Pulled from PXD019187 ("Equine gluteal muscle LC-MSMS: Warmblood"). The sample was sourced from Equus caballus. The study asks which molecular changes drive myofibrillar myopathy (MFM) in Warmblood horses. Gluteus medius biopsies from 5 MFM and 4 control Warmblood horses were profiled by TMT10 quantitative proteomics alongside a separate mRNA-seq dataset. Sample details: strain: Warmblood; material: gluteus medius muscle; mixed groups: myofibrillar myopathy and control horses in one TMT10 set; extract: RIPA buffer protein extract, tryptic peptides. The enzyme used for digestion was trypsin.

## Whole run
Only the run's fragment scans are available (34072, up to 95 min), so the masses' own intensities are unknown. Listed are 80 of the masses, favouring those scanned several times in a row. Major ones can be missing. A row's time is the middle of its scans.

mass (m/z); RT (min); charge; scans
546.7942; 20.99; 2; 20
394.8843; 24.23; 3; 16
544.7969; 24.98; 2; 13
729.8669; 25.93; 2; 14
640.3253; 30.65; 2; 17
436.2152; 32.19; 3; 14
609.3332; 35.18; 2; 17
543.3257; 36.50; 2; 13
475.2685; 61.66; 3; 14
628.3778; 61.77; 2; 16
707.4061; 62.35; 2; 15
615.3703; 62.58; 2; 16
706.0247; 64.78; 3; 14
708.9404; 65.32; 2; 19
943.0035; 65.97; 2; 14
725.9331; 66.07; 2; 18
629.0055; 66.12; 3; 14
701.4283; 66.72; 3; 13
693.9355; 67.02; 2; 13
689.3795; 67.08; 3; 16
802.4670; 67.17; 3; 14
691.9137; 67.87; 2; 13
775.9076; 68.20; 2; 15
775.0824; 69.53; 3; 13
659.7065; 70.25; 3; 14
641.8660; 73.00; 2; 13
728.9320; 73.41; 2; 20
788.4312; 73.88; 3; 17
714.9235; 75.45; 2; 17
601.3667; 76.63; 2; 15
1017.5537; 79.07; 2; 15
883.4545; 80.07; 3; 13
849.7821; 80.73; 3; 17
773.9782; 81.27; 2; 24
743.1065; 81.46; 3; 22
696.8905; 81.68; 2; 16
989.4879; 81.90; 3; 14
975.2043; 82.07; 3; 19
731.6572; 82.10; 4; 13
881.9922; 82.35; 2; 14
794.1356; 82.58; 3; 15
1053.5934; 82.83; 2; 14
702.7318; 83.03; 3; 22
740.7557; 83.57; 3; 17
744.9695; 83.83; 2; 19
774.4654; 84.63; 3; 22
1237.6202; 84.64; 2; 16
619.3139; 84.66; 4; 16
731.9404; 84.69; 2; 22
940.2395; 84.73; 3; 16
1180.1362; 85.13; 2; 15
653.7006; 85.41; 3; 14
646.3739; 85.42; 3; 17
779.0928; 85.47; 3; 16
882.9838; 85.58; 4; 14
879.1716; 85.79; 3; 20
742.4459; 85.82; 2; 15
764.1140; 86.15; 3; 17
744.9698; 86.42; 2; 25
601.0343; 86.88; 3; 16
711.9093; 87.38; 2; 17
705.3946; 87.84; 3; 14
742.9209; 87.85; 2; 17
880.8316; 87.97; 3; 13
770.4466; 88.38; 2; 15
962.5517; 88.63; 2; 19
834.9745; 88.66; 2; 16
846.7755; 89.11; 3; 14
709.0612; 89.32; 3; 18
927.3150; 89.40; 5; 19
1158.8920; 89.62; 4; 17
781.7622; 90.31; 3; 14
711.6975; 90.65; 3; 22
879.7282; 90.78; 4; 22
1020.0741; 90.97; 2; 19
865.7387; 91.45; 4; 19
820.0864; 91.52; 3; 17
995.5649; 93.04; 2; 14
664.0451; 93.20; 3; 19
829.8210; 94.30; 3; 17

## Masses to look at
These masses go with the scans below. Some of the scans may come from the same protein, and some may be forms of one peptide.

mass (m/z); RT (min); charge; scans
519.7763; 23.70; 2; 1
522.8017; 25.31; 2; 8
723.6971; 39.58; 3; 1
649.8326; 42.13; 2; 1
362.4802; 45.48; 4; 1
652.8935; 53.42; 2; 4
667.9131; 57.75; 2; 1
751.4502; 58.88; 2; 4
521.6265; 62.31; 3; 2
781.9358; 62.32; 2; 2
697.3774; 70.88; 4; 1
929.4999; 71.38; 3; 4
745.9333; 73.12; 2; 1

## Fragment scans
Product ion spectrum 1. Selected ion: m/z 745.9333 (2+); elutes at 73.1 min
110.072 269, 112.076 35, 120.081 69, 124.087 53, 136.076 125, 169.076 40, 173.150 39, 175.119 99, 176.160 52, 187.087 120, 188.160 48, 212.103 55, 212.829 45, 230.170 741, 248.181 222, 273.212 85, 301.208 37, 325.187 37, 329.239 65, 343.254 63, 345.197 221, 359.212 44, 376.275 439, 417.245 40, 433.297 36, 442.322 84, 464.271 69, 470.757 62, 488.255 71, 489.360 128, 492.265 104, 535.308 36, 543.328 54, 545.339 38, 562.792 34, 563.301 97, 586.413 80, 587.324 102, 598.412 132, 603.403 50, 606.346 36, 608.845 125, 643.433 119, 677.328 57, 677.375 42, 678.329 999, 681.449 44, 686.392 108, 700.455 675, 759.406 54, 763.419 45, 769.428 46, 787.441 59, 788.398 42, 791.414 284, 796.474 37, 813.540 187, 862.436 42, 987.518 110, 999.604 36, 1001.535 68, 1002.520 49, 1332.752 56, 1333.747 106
Proposed peptide: (tmt)-DFADIPNLK(tmt)
Confidence: almost certain, 99%
Source protein: Mimecan (OGN, F6PVJ6)
Peak assignments:
376.275  y1
489.360  y2
603.403  y3
700.455  y4
813.540  y5
999.604  y7
345.197  b1
492.265  b2
563.301  b3
678.329  b4
791.414  b5
464.271  a2
535.308  a3
763.419  a5
212.103  internal-PN
325.187  internal-IPN
120.081  imm(F)
230.170  intact tag

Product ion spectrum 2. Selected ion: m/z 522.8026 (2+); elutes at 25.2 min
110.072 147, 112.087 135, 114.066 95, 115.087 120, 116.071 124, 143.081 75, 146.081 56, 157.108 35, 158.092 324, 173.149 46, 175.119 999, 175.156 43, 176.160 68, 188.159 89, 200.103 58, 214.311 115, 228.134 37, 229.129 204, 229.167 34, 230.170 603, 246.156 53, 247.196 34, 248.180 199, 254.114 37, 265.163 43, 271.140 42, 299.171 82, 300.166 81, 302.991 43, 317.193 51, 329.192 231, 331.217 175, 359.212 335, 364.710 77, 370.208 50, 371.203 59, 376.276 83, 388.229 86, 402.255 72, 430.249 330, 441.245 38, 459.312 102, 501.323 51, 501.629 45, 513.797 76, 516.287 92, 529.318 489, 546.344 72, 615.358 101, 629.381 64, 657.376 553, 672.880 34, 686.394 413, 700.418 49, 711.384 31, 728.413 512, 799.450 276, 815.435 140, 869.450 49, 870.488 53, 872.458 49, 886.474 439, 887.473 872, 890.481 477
Proposed peptide: (tmt)-EAVQAAAR
Confidence: almost certain, 99%
Source protein: Aspartyl aminopeptidase (DNPEP, F6WT76)
Peak assignments:
175.119  y1
246.156  y2
317.193  y3
388.229  y4
516.287  y5
615.358  y6
686.394  y7
359.212  b1
430.249  b2
529.318  b3
657.376  b4
728.413  b5
799.450  b6
870.488  b7
157.108  y1-H2O
158.092  y1-NH3
229.129  y2-NH3
300.166  y3-NH3
371.203  y4-NH3
711.384  b5-NH3
331.217  a1
402.255  a2
501.323  a3
629.381  a4
700.418  a5
513.797  prec-H2O²⁺
115.087  internal-AA-CO
143.081  internal-AA
200.103  internal-QA
228.134  internal-VQ
271.140  internal-QAA
299.171  internal-AVQ
370.208  internal-AVQA
112.087  imm(R-NH3)
230.170  intact tag

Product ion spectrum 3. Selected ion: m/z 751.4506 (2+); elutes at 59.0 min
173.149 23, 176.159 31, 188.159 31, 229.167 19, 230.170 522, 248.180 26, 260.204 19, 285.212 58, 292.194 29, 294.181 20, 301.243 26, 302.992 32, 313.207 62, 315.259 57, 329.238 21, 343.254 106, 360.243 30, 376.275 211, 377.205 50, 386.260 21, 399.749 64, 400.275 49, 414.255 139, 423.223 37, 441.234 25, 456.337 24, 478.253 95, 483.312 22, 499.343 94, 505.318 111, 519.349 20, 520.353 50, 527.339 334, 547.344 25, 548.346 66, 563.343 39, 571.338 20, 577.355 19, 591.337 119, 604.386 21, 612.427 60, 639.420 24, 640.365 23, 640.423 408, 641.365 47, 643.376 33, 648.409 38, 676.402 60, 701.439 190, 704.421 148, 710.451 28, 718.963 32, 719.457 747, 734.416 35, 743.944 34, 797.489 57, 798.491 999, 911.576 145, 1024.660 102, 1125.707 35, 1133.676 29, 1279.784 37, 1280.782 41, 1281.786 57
Proposed peptide: (tmt)-M(ox)TILPPVEK(tmt)
Confidence: almost certain, 99%
Source protein: alanine transaminase (GPT2, A0A9L0SGH0)
Peak assignments:
376.275  y1
505.318  y2
604.386  y3
701.439  y4
798.491  y5
399.749  y5²⁺
911.576  y6
1024.660  y7
1125.707  y8
377.205  b1
478.253  b2
591.337  b3
704.421  b4
414.255  b2-CH4SO
527.339  b3-CH4SO
640.423  b4-CH4SO
563.343  a3
719.457  prec-CH4SO²⁺
294.181  internal-PPV
423.223  internal-PPVE
230.170  intact tag

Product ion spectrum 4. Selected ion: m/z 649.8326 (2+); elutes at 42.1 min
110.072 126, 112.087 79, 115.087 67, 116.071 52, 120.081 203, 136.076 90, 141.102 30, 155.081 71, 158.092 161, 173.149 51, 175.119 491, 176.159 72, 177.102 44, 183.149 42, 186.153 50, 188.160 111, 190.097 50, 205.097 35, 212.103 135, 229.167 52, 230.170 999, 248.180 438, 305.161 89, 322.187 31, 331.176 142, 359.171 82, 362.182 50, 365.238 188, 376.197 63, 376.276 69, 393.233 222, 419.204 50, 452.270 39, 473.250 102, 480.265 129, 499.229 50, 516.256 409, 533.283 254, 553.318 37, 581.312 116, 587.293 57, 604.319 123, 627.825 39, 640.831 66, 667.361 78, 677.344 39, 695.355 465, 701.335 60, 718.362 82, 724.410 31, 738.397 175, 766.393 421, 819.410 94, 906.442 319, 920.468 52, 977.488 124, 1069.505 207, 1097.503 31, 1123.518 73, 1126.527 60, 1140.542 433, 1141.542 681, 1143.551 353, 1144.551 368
Proposed peptide: (tmt)-YSTNAPGGFR
Confidence: almost certain, 99%
Source protein: Synaptopodin (SYNPO, A0A3Q2HD71)
Peak assignments:
175.119  y1
322.187  y2
533.283  y5
604.319  y6
718.362  y7
819.410  y8
906.442  y9
393.233  b1
480.265  b2
581.312  b3
695.355  b4
766.393  b5
920.468  b7
977.488  b8
158.092  y1-NH3
305.161  y2-NH3
362.182  y3-NH3
419.204  y4-NH3
516.256  y5-NH3
587.293  y6-NH3
701.335  y7-NH3
677.344  b4-H2O
365.238  a1
452.270  a2
553.318  a3
667.361  a4
738.397  a5
640.831  prec-H2O²⁺
155.081  internal-PG
177.102  internal-GF-CO
205.097  internal-GF
212.103  internal-PGG
359.171  internal-PGGF
112.087  imm(R-NH3)
120.081  imm(F)
136.076  imm(Y)
230.170  intact tag

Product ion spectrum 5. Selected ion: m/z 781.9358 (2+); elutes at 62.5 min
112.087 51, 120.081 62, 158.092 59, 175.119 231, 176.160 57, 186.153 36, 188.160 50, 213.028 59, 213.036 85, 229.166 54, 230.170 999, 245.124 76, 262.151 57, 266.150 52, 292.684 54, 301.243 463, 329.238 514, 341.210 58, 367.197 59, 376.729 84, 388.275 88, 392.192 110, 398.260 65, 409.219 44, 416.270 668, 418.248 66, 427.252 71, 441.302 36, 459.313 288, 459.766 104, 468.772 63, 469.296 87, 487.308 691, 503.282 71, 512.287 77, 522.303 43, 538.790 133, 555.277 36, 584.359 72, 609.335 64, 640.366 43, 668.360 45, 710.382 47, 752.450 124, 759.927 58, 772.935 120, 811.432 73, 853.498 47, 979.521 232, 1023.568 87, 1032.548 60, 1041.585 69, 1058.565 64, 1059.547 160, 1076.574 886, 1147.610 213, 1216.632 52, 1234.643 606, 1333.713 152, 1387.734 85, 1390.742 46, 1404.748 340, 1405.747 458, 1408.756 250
Proposed peptide: (tmt)-VSAPPATTSIFSR
Confidence: almost certain, 99%
Source protein: Synaptopodin (SYNPO, A0A3Q2HD71)
Peak assignments:
175.119  y1
262.151  y2
409.219  y3
522.303  y4
609.335  y5
710.382  y6
811.432  y7
979.521  y9
1076.574  y10
538.790  y10²⁺
1147.610  y11
1234.643  y12
329.238  b1
416.270  b2
487.308  b3
584.359  b4
752.450  b6
853.498  b7
1041.585  b9
158.092  y1-NH3
245.124  y2-NH3
392.192  y3-NH3
1058.565  y10-H2O
1059.547  y10-NH3
1216.632  y12-H2O
398.260  b2-H2O
469.296  b3-H2O
1023.568  b9-H2O
301.243  a1
388.275  a2
459.313  a3
772.935  prec-H2O²⁺
266.150  internal-APP
367.197  internal-PPAT
555.277  internal-PPATTS
112.087  imm(R-NH3)
120.081  imm(F)
230.170  intact tag

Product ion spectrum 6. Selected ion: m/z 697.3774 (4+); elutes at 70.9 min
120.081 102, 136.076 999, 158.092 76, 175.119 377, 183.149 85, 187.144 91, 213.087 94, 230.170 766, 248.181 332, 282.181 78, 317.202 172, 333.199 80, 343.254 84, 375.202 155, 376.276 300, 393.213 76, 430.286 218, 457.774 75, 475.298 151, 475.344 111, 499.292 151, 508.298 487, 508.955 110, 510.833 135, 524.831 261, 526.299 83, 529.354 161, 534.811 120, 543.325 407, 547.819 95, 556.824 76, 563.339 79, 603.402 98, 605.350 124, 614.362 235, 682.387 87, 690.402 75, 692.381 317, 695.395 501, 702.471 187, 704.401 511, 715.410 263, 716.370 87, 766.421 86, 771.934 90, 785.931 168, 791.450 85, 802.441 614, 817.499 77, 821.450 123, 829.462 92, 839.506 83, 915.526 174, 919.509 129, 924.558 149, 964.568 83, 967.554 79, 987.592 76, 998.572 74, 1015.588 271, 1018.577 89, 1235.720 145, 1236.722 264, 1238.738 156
Proposed peptide: (tmt)-RPLGNFTPPPTYAETLSTAPLASR
Confidence: almost certain, 99%
Source protein: Synaptopodin (SYNPO, A0A3Q2HD71)
Peak assignments:
175.119  y1
543.325  y5
614.362  y6
715.410  y7
802.441  y8
915.526  y9
457.774  b6²⁺
1015.588  b7
508.298  b7²⁺
556.824  b8²⁺
605.350  b9²⁺
704.401  b11²⁺
785.931  b12²⁺
821.450  b13²⁺
158.092  y1-NH3
526.299  y5-NH3
393.213  y8-NH3²⁺
499.292  b7-H2O²⁺
547.819  b8-H2O²⁺
695.395  b11-H2O²⁺
987.592  a7
282.181  internal-APL
120.081  imm(F)
136.076  imm(Y)
230.170  intact tag

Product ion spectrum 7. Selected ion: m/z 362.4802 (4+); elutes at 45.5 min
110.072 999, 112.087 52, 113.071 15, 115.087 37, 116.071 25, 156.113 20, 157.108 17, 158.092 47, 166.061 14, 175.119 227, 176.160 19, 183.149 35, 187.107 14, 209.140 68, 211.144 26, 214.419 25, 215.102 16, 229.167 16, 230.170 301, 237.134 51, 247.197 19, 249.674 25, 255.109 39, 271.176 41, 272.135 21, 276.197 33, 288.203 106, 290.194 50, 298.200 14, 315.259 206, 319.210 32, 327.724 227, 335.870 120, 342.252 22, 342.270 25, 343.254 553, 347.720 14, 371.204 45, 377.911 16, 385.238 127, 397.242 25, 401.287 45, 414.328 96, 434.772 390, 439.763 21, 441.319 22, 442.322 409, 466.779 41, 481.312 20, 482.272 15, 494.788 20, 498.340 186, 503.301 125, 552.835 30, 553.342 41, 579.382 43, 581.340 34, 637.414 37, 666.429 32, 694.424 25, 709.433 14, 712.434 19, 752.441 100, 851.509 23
Proposed peptide: (tmt)-LVHVDRPILR
Confidence: almost certain, 99%
Source protein: Aspartyl aminopeptidase (DNPEP, F6WT76)
Peak assignments:
175.119  y1
288.203  y2
401.287  y3
498.340  y4
249.674  y4²⁺
327.724  y5²⁺
385.238  y6²⁺
434.772  y7²⁺
503.301  y8²⁺
335.870  y8³⁺
552.835  y9²⁺
343.254  b1
442.322  b2
579.382  b3
290.194  b3²⁺
397.242  b5²⁺
157.108  y1-H2O
158.092  y1-NH3
271.176  y2-NH3
481.312  y4-NH3
637.414  y5-NH3
319.210  y5-NH3²⁺
752.441  y6-NH3
851.509  y7-NH3
494.788  y8-NH3²⁺
466.779  b6-NH3²⁺
315.259  a1
414.328  a2
183.149  internal-PI-CO
187.107  internal-VD-CO
209.140  internal-VH-CO
211.144  internal-PI
215.102  internal-VD
237.134  internal-VH
272.135  internal-DR
371.204  internal-VDR
482.272  internal-DRPI
110.072  imm(H)
112.087  imm(R-NH3)
230.170  intact tag
553.342  y9²⁺ M+1

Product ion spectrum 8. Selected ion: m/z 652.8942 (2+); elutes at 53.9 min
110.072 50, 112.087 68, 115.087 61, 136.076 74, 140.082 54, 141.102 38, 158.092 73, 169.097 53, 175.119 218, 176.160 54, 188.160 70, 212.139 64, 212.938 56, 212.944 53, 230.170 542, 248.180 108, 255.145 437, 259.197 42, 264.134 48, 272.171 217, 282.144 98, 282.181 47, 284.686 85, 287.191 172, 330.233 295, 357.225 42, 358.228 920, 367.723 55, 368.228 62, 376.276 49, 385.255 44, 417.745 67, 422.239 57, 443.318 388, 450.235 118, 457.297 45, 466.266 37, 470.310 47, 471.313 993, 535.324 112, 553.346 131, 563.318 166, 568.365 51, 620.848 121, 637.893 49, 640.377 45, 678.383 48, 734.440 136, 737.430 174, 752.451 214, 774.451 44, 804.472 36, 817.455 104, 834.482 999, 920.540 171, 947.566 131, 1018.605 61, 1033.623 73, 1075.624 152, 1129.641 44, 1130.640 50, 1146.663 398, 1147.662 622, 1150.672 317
Proposed peptide: (tmt)-GALPPSPALPR
Confidence: almost certain, 99%
Source protein: Synaptopodin (SYNPO, A0A3Q2HD71)
Peak assignments:
175.119  y1
272.171  y2
385.255  y3
553.346  y5
640.377  y6
737.430  y7
834.482  y8
417.745  y8²⁺
947.566  y9
1018.605  y10
287.191  b1
358.228  b2
471.313  b3
568.365  b4
752.451  b6
920.540  b8
1033.623  b9
158.092  y1-NH3
255.145  y2-NH3
368.228  y3-NH3
817.455  y8-NH3
734.440  b6-H2O
259.197  a1
330.233  a2
443.318  a3
141.102  internal-PA-CO
169.097  internal-PA
264.134  internal-PPS-H2O
282.144  internal-PPS
282.181  internal-ALP
450.235  internal-PPSPA
466.266  internal-PSPAL
563.318  internal-PPSPAL
112.087  imm(R-NH3)
230.170  intact tag

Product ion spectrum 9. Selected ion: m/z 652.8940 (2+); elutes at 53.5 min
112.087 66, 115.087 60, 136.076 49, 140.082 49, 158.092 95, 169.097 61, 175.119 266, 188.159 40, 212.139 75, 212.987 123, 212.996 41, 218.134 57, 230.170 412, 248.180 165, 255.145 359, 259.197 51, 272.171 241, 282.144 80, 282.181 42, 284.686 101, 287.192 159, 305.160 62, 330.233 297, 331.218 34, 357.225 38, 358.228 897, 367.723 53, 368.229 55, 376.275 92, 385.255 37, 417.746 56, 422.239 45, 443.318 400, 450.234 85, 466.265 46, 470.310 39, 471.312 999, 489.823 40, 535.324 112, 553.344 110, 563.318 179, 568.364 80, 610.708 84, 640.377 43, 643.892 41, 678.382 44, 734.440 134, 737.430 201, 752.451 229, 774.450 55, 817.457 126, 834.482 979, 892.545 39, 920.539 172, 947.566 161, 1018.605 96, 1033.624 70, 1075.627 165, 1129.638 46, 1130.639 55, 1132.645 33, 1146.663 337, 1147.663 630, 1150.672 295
The same precursor as scan 8 and at about the same time. The peaks in common include that scan's y3, y5, y6, y7, y8, y8²⁺, y9 and y10.
Proposed peptide: (tmt)-GALPPSPALPR
Confidence: almost certain, 99%
Source protein: Synaptopodin (SYNPO, A0A3Q2HD71)
Peak assignments:
175.119  y1
272.171  y2
385.255  y3
553.344  y5
640.377  y6
737.430  y7
834.482  y8
417.746  y8²⁺
947.566  y9
1018.605  y10
287.192  b1
358.228  b2
471.312  b3
568.364  b4
752.451  b6
920.539  b8
1033.624  b9
158.092  y1-NH3
255.145  y2-NH3
368.229  y3-NH3
817.457  y8-NH3
734.440  b6-H2O
259.197  a1
330.233  a2
443.318  a3
892.545  a8
643.892  prec-H2O²⁺
169.097  internal-PA
282.144  internal-PPS
282.181  internal-ALP
450.234  internal-PPSPA
466.265  internal-PSPAL
563.318  internal-PPSPAL
112.087  imm(R-NH3)
230.170  intact tag

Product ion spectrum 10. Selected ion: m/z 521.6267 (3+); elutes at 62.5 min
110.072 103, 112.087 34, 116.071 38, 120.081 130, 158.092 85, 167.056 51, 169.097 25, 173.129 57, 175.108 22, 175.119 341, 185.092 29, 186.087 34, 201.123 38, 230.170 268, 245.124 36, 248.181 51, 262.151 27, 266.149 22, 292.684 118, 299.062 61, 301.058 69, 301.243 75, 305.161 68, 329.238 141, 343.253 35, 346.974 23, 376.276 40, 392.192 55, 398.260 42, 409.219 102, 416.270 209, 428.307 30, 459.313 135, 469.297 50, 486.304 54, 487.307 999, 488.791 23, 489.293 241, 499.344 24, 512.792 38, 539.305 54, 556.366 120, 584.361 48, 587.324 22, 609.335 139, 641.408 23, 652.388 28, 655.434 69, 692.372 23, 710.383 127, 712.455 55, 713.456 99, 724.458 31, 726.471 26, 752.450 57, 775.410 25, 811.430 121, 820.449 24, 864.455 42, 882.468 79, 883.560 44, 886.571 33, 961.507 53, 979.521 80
Same neutral mass as scan 5, in a different charge state and at about the same time. The peaks in common include that scan's b6, y1, y2, y3, y5, y6, y7 and y9.
Proposed peptide: (tmt)-VSAPPATTSIFSR
Confidence: almost certain, 99%
Source protein: Synaptopodin (SYNPO, A0A3Q2HD71)
Peak assignments:
175.119  y1
262.151  y2
409.219  y3
609.335  y5
710.383  y6
811.430  y7
882.468  y8
979.521  y9
329.238  b1
416.270  b2
487.307  b3
584.361  b4
752.450  b6
158.092  y1-NH3
245.124  y2-NH3
392.192  y3-NH3
692.372  y6-H2O
864.455  y8-H2O
961.507  y9-H2O
398.260  b2-H2O
469.297  b3-H2O
301.243  a1
459.313  a3
556.366  a4
724.458  a6
169.097  internal-AP
173.129  internal-SI-CO
201.123  internal-SI
266.149  internal-APP
112.087  imm(R-NH3)
120.081  imm(F)
230.170  intact tag

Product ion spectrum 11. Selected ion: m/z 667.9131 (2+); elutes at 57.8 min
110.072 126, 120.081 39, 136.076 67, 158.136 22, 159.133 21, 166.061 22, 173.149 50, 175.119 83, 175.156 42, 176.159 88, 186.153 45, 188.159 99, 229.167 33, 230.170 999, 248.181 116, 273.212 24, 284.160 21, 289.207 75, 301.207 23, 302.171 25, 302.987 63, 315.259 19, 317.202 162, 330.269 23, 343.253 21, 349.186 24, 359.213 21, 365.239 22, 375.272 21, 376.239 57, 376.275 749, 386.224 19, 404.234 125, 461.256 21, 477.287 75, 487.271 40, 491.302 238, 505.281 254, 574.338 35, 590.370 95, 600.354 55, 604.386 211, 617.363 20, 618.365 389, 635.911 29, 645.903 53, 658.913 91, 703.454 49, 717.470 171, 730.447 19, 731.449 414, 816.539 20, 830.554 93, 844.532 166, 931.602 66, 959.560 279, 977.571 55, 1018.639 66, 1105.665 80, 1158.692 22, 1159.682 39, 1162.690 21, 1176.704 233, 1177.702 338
Proposed peptide: (tmt)-SSTLLIDK(tmt)
Confidence: almost certain, 99%
Source protein: Synaptopodin (SYNPO, A0A3Q2HD71)
Peak assignments:
376.275  y1
491.302  y2
604.386  y3
717.470  y4
830.554  y5
931.602  y6
1018.639  y7
317.202  b1
404.234  b2
505.281  b3
618.365  b4
731.449  b5
844.532  b6
959.560  b7
386.224  b2-H2O
487.271  b3-H2O
600.354  b4-H2O
289.207  a1
376.239  a2
477.287  a3
590.370  a4
703.454  a5
816.539  a6
658.913  prec-H2O²⁺
284.160  internal-STL-H2O
302.171  internal-STL
230.170  intact tag

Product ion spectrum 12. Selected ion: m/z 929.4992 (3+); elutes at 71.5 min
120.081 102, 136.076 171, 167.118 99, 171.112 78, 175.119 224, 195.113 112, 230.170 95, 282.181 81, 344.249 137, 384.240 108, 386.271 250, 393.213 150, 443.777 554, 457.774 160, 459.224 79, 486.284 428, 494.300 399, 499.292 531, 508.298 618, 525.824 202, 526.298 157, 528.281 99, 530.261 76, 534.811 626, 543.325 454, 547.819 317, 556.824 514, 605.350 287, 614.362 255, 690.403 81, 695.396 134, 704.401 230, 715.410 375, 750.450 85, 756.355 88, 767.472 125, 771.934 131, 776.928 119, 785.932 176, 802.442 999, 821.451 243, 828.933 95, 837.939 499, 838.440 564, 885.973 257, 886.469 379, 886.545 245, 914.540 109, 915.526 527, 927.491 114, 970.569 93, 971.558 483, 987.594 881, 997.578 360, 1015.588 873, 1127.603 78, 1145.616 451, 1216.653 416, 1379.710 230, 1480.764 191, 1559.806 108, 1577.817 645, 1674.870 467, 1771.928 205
The same neutral mass as scan 6, in a different charge state. Recurring here: scan 6's b12²⁺, b13²⁺, y1, y5, y6, y7, y8 and y9.
Proposed peptide: (tmt)-RPLGNFTPPPTYAETLSTAPLASR
Confidence: almost certain, 99%
Source protein: Synaptopodin (SYNPO, A0A3Q2HD71)
Peak assignments:
175.119  y1
543.325  y5
614.362  y6
715.410  y7
802.442  y8
915.526  y9
1145.616  y11
1216.653  y12
1379.710  y13
1480.764  y14
1577.817  y15
1674.870  y16
837.939  y16²⁺
1771.928  y17
886.469  y17²⁺
386.271  b1
767.472  b5
384.240  b5²⁺
914.540  b6
457.774  b6²⁺
1015.588  b7
508.298  b7²⁺
556.824  b8²⁺
605.350  b9²⁺
704.401  b11²⁺
785.932  b12²⁺
821.451  b13²⁺
885.973  b14²⁺
526.298  y5-NH3
393.213  y8-NH3²⁺
1127.603  y11-H2O
1559.806  y15-H2O
828.933  y16-H2O²⁺
750.450  b5-NH3
997.578  b7-H2O
499.292  b7-H2O²⁺
547.819  b8-H2O²⁺
695.396  b11-H2O²⁺
776.928  b12-H2O²⁺
927.491  b15-H2O²⁺
886.545  a6
987.594  a7
167.118  internal-PP-CO
171.112  internal-LG
195.113  internal-PP
282.181  internal-APL
459.224  internal-PPTY
530.261  internal-PPTYA
120.081  imm(F)
136.076  imm(Y)
230.170  intact tag
838.440  y16²⁺ M+1

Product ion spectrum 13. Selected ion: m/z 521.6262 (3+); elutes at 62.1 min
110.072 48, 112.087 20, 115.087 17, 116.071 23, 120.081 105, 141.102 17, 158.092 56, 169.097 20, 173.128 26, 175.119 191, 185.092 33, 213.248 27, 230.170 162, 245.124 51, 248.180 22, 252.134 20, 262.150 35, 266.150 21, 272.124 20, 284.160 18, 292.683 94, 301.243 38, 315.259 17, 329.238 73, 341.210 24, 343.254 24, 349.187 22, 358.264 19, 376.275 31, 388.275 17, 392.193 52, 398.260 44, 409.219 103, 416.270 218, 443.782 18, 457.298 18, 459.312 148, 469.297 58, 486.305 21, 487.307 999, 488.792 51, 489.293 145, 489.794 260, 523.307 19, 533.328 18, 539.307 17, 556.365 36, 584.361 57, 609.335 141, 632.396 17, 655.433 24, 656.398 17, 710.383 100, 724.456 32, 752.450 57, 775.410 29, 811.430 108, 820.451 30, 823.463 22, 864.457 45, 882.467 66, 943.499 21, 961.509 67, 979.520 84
Same neutral mass as scan 5, at another charge and at about the same time. Shared peaks include that scan's b6, y1, y2, y3, y5, y6, y7 and y9.
Proposed peptide: (tmt)-VSAPPATTSIFSR
Confidence: almost certain, 99%
Source protein: Synaptopodin (SYNPO, A0A3Q2HD71)
Peak assignments:
175.119  y1
262.150  y2
409.219  y3
609.335  y5
710.383  y6
811.430  y7
882.467  y8
979.520  y9
329.238  b1
416.270  b2
487.307  b3
584.361  b4
752.450  b6
158.092  y1-NH3
245.124  y2-NH3
392.193  y3-NH3
864.457  y8-H2O
961.509  y9-H2O
398.260  b2-H2O
469.297  b3-H2O
301.243  a1
388.275  a2
459.312  a3
556.365  a4
724.456  a6
141.102  internal-AP-CO
169.097  internal-AP
266.150  internal-APP
112.087  imm(R-NH3)
120.081  imm(F)
230.170  intact tag

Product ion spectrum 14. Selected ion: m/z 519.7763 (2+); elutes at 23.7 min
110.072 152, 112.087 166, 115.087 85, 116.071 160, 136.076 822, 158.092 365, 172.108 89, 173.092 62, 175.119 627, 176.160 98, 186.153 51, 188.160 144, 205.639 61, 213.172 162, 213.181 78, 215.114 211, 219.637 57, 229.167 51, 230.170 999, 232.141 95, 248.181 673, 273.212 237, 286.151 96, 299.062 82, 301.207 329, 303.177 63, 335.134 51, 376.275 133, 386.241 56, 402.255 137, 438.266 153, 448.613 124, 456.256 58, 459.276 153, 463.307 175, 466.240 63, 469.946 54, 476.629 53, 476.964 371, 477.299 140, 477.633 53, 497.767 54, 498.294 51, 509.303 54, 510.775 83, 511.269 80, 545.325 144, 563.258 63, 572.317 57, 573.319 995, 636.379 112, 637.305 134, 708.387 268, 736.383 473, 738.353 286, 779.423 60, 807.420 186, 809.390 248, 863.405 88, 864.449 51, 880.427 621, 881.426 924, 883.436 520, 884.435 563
Proposed peptide: (tmt)-ATGNYAGR
Confidence: almost certain, 99%
Source protein: DDB1- and CUL4-associated factor 6 (DCAF6, A0A3Q2HBZ0)
Peak assignments:
175.119  y1
232.141  y2
303.177  y3
466.240  y4
637.305  y6
738.353  y7
301.207  b1
402.255  b2
459.276  b3
573.319  b4
736.383  b5
807.420  b6
864.449  b7
158.092  y1-NH3
215.114  y2-NH3
286.151  y3-NH3
563.258  y5-NH3
273.212  a1
545.325  a4
708.387  a5
779.423  a6
510.775  prec-H2O²⁺
511.269  prec-NH3²⁺
335.134  internal-GNY
112.087  imm(R-NH3)
136.076  imm(Y)
230.170  intact tag

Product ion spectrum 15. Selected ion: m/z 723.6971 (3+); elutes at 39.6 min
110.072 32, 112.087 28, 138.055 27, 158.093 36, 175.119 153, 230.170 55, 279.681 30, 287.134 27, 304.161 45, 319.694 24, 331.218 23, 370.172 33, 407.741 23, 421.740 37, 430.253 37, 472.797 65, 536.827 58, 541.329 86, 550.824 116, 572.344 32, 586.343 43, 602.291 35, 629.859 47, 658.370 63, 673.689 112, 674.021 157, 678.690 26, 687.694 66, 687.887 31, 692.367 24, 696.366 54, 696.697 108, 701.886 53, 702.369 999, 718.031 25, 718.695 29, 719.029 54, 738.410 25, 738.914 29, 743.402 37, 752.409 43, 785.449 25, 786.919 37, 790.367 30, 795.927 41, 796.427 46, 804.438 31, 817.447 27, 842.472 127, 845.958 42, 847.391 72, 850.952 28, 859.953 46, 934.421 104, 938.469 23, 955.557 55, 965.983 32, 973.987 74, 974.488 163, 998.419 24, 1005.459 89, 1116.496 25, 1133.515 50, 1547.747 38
Proposed peptide: (tmt)-TARPFGIQASGSTSQM(ox)ER
Confidence: almost certain, 99%
Source protein: Synaptopodin (SYNPO, A0A3Q2HD71)
Peak assignments:
175.119  y1
304.161  y2
998.419  y9
331.218  b1
279.681  b3²⁺
430.253  b6²⁺
550.824  b8²⁺
586.343  b9²⁺
629.859  b10²⁺
658.370  b11²⁺
701.886  b12²⁺
752.409  b13²⁺
795.927  b14²⁺
859.953  b15²⁺
158.093  y1-NH3
287.134  y2-NH3
602.291  y5-CH4SO
790.367  y7-CH4SO
847.391  y8-CH4SO
934.421  y9-CH4SO
1005.459  y10-CH4SO
1133.515  y11-CH4SO
1547.747  y15-CH4SO
541.329  b3-NH3
319.694  b4-NH3²⁺
785.449  b5-NH3
842.472  b6-NH3
421.740  b6-NH3²⁺
955.557  b7-NH3
743.402  b13-H2O²⁺
786.919  b14-H2O²⁺
850.952  b15-H2O²⁺
702.369  prec-CH4SO³⁺
718.031  prec-NH3³⁺
112.087  imm(R-NH3)
230.170  intact tag
796.427  b14²⁺ M+1

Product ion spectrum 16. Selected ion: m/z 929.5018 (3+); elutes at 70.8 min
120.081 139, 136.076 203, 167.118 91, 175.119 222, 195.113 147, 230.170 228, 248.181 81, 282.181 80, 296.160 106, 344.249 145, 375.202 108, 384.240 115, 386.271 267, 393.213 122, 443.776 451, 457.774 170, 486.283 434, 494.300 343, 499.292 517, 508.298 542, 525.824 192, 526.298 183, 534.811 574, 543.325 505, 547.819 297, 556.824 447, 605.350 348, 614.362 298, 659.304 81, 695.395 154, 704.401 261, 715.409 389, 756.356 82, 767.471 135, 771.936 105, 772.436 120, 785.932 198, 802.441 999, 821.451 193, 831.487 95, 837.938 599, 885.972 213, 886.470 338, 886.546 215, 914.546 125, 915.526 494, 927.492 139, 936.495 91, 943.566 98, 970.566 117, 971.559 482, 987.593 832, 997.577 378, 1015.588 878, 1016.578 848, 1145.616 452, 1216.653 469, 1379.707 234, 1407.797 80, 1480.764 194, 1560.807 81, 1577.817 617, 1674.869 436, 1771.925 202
Same neutral mass as scan 6, in a different charge state and at about the same time. Recurring here: scan 6's b12²⁺, b13²⁺, y1, y5, y6, y7, y8 and y9.
Proposed peptide: (tmt)-RPLGNFTPPPTYAETLSTAPLASR
Confidence: almost certain, 99%
Source protein: Synaptopodin (SYNPO, A0A3Q2HD71)
Peak assignments:
175.119  y1
543.325  y5
614.362  y6
715.409  y7
802.441  y8
915.526  y9
1016.578  y10
1145.616  y11
1216.653  y12
1379.707  y13
1480.764  y14
1577.817  y15
1674.869  y16
837.938  y16²⁺
1771.925  y17
886.470  y17²⁺
386.271  b1
767.471  b5
384.240  b5²⁺
914.546  b6
457.774  b6²⁺
1015.588  b7
508.298  b7²⁺
556.824  b8²⁺
605.350  b9²⁺
1407.797  b11
704.401  b11²⁺
785.932  b12²⁺
821.451  b13²⁺
885.972  b14²⁺
936.495  b15²⁺
526.298  y5-NH3
393.213  y8-NH3²⁺
997.577  b7-H2O
499.292  b7-H2O²⁺
547.819  b8-H2O²⁺
695.395  b11-H2O²⁺
927.492  b15-H2O²⁺
886.546  a6
987.593  a7
167.118  internal-PP-CO
195.113  internal-PP
282.181  internal-APL
296.160  internal-TPP
659.304  internal-PPTYAE
120.081  imm(F)
136.076  imm(Y)
230.170  intact tag

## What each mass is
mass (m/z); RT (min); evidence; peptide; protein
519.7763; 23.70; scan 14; (tmt)-ATGNYAGR; DCAF6
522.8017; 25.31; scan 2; (tmt)-EAVQAAAR; DNPEP
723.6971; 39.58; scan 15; (tmt)-TARPFGIQASGSTSQM(ox)ER; SYNPO
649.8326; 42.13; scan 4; (tmt)-YSTNAPGGFR; SYNPO
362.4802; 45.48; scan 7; (tmt)-LVHVDRPILR; DNPEP
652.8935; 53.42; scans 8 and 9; (tmt)-GALPPSPALPR; SYNPO
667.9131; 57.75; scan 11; (tmt)-SSTLLIDK(tmt); SYNPO
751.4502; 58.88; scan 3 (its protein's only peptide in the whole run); (tmt)-M(ox)TILPPVEK(tmt); GPT2 (rests on one peptide)
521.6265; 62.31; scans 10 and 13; (tmt)-VSAPPATTSIFSR; SYNPO
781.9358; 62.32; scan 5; (tmt)-VSAPPATTSIFSR; SYNPO
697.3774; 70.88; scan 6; (tmt)-RPLGNFTPPPTYAETLSTAPLASR; SYNPO
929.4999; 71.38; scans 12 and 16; (tmt)-RPLGNFTPPPTYAETLSTAPLASR; SYNPO
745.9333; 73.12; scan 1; (tmt)-DFADIPNLK(tmt); OGN

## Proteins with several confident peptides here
- Scans 2 and 7: 2 peptides of Aspartyl aminopeptidase (DNPEP, F6WT76). These scans cover residues 97-104 and 239-248 of its 560 residues.
- Scans 4, 5, 6, 8, 9, 10, 11, 12, 13, 15 and 16: 6 peptides of Synaptopodin (SYNPO, A0A3Q2HD71). These scans cover residues 395-415, 482-499, 553-576, 765-774 and 854-864 of its 1156 residues.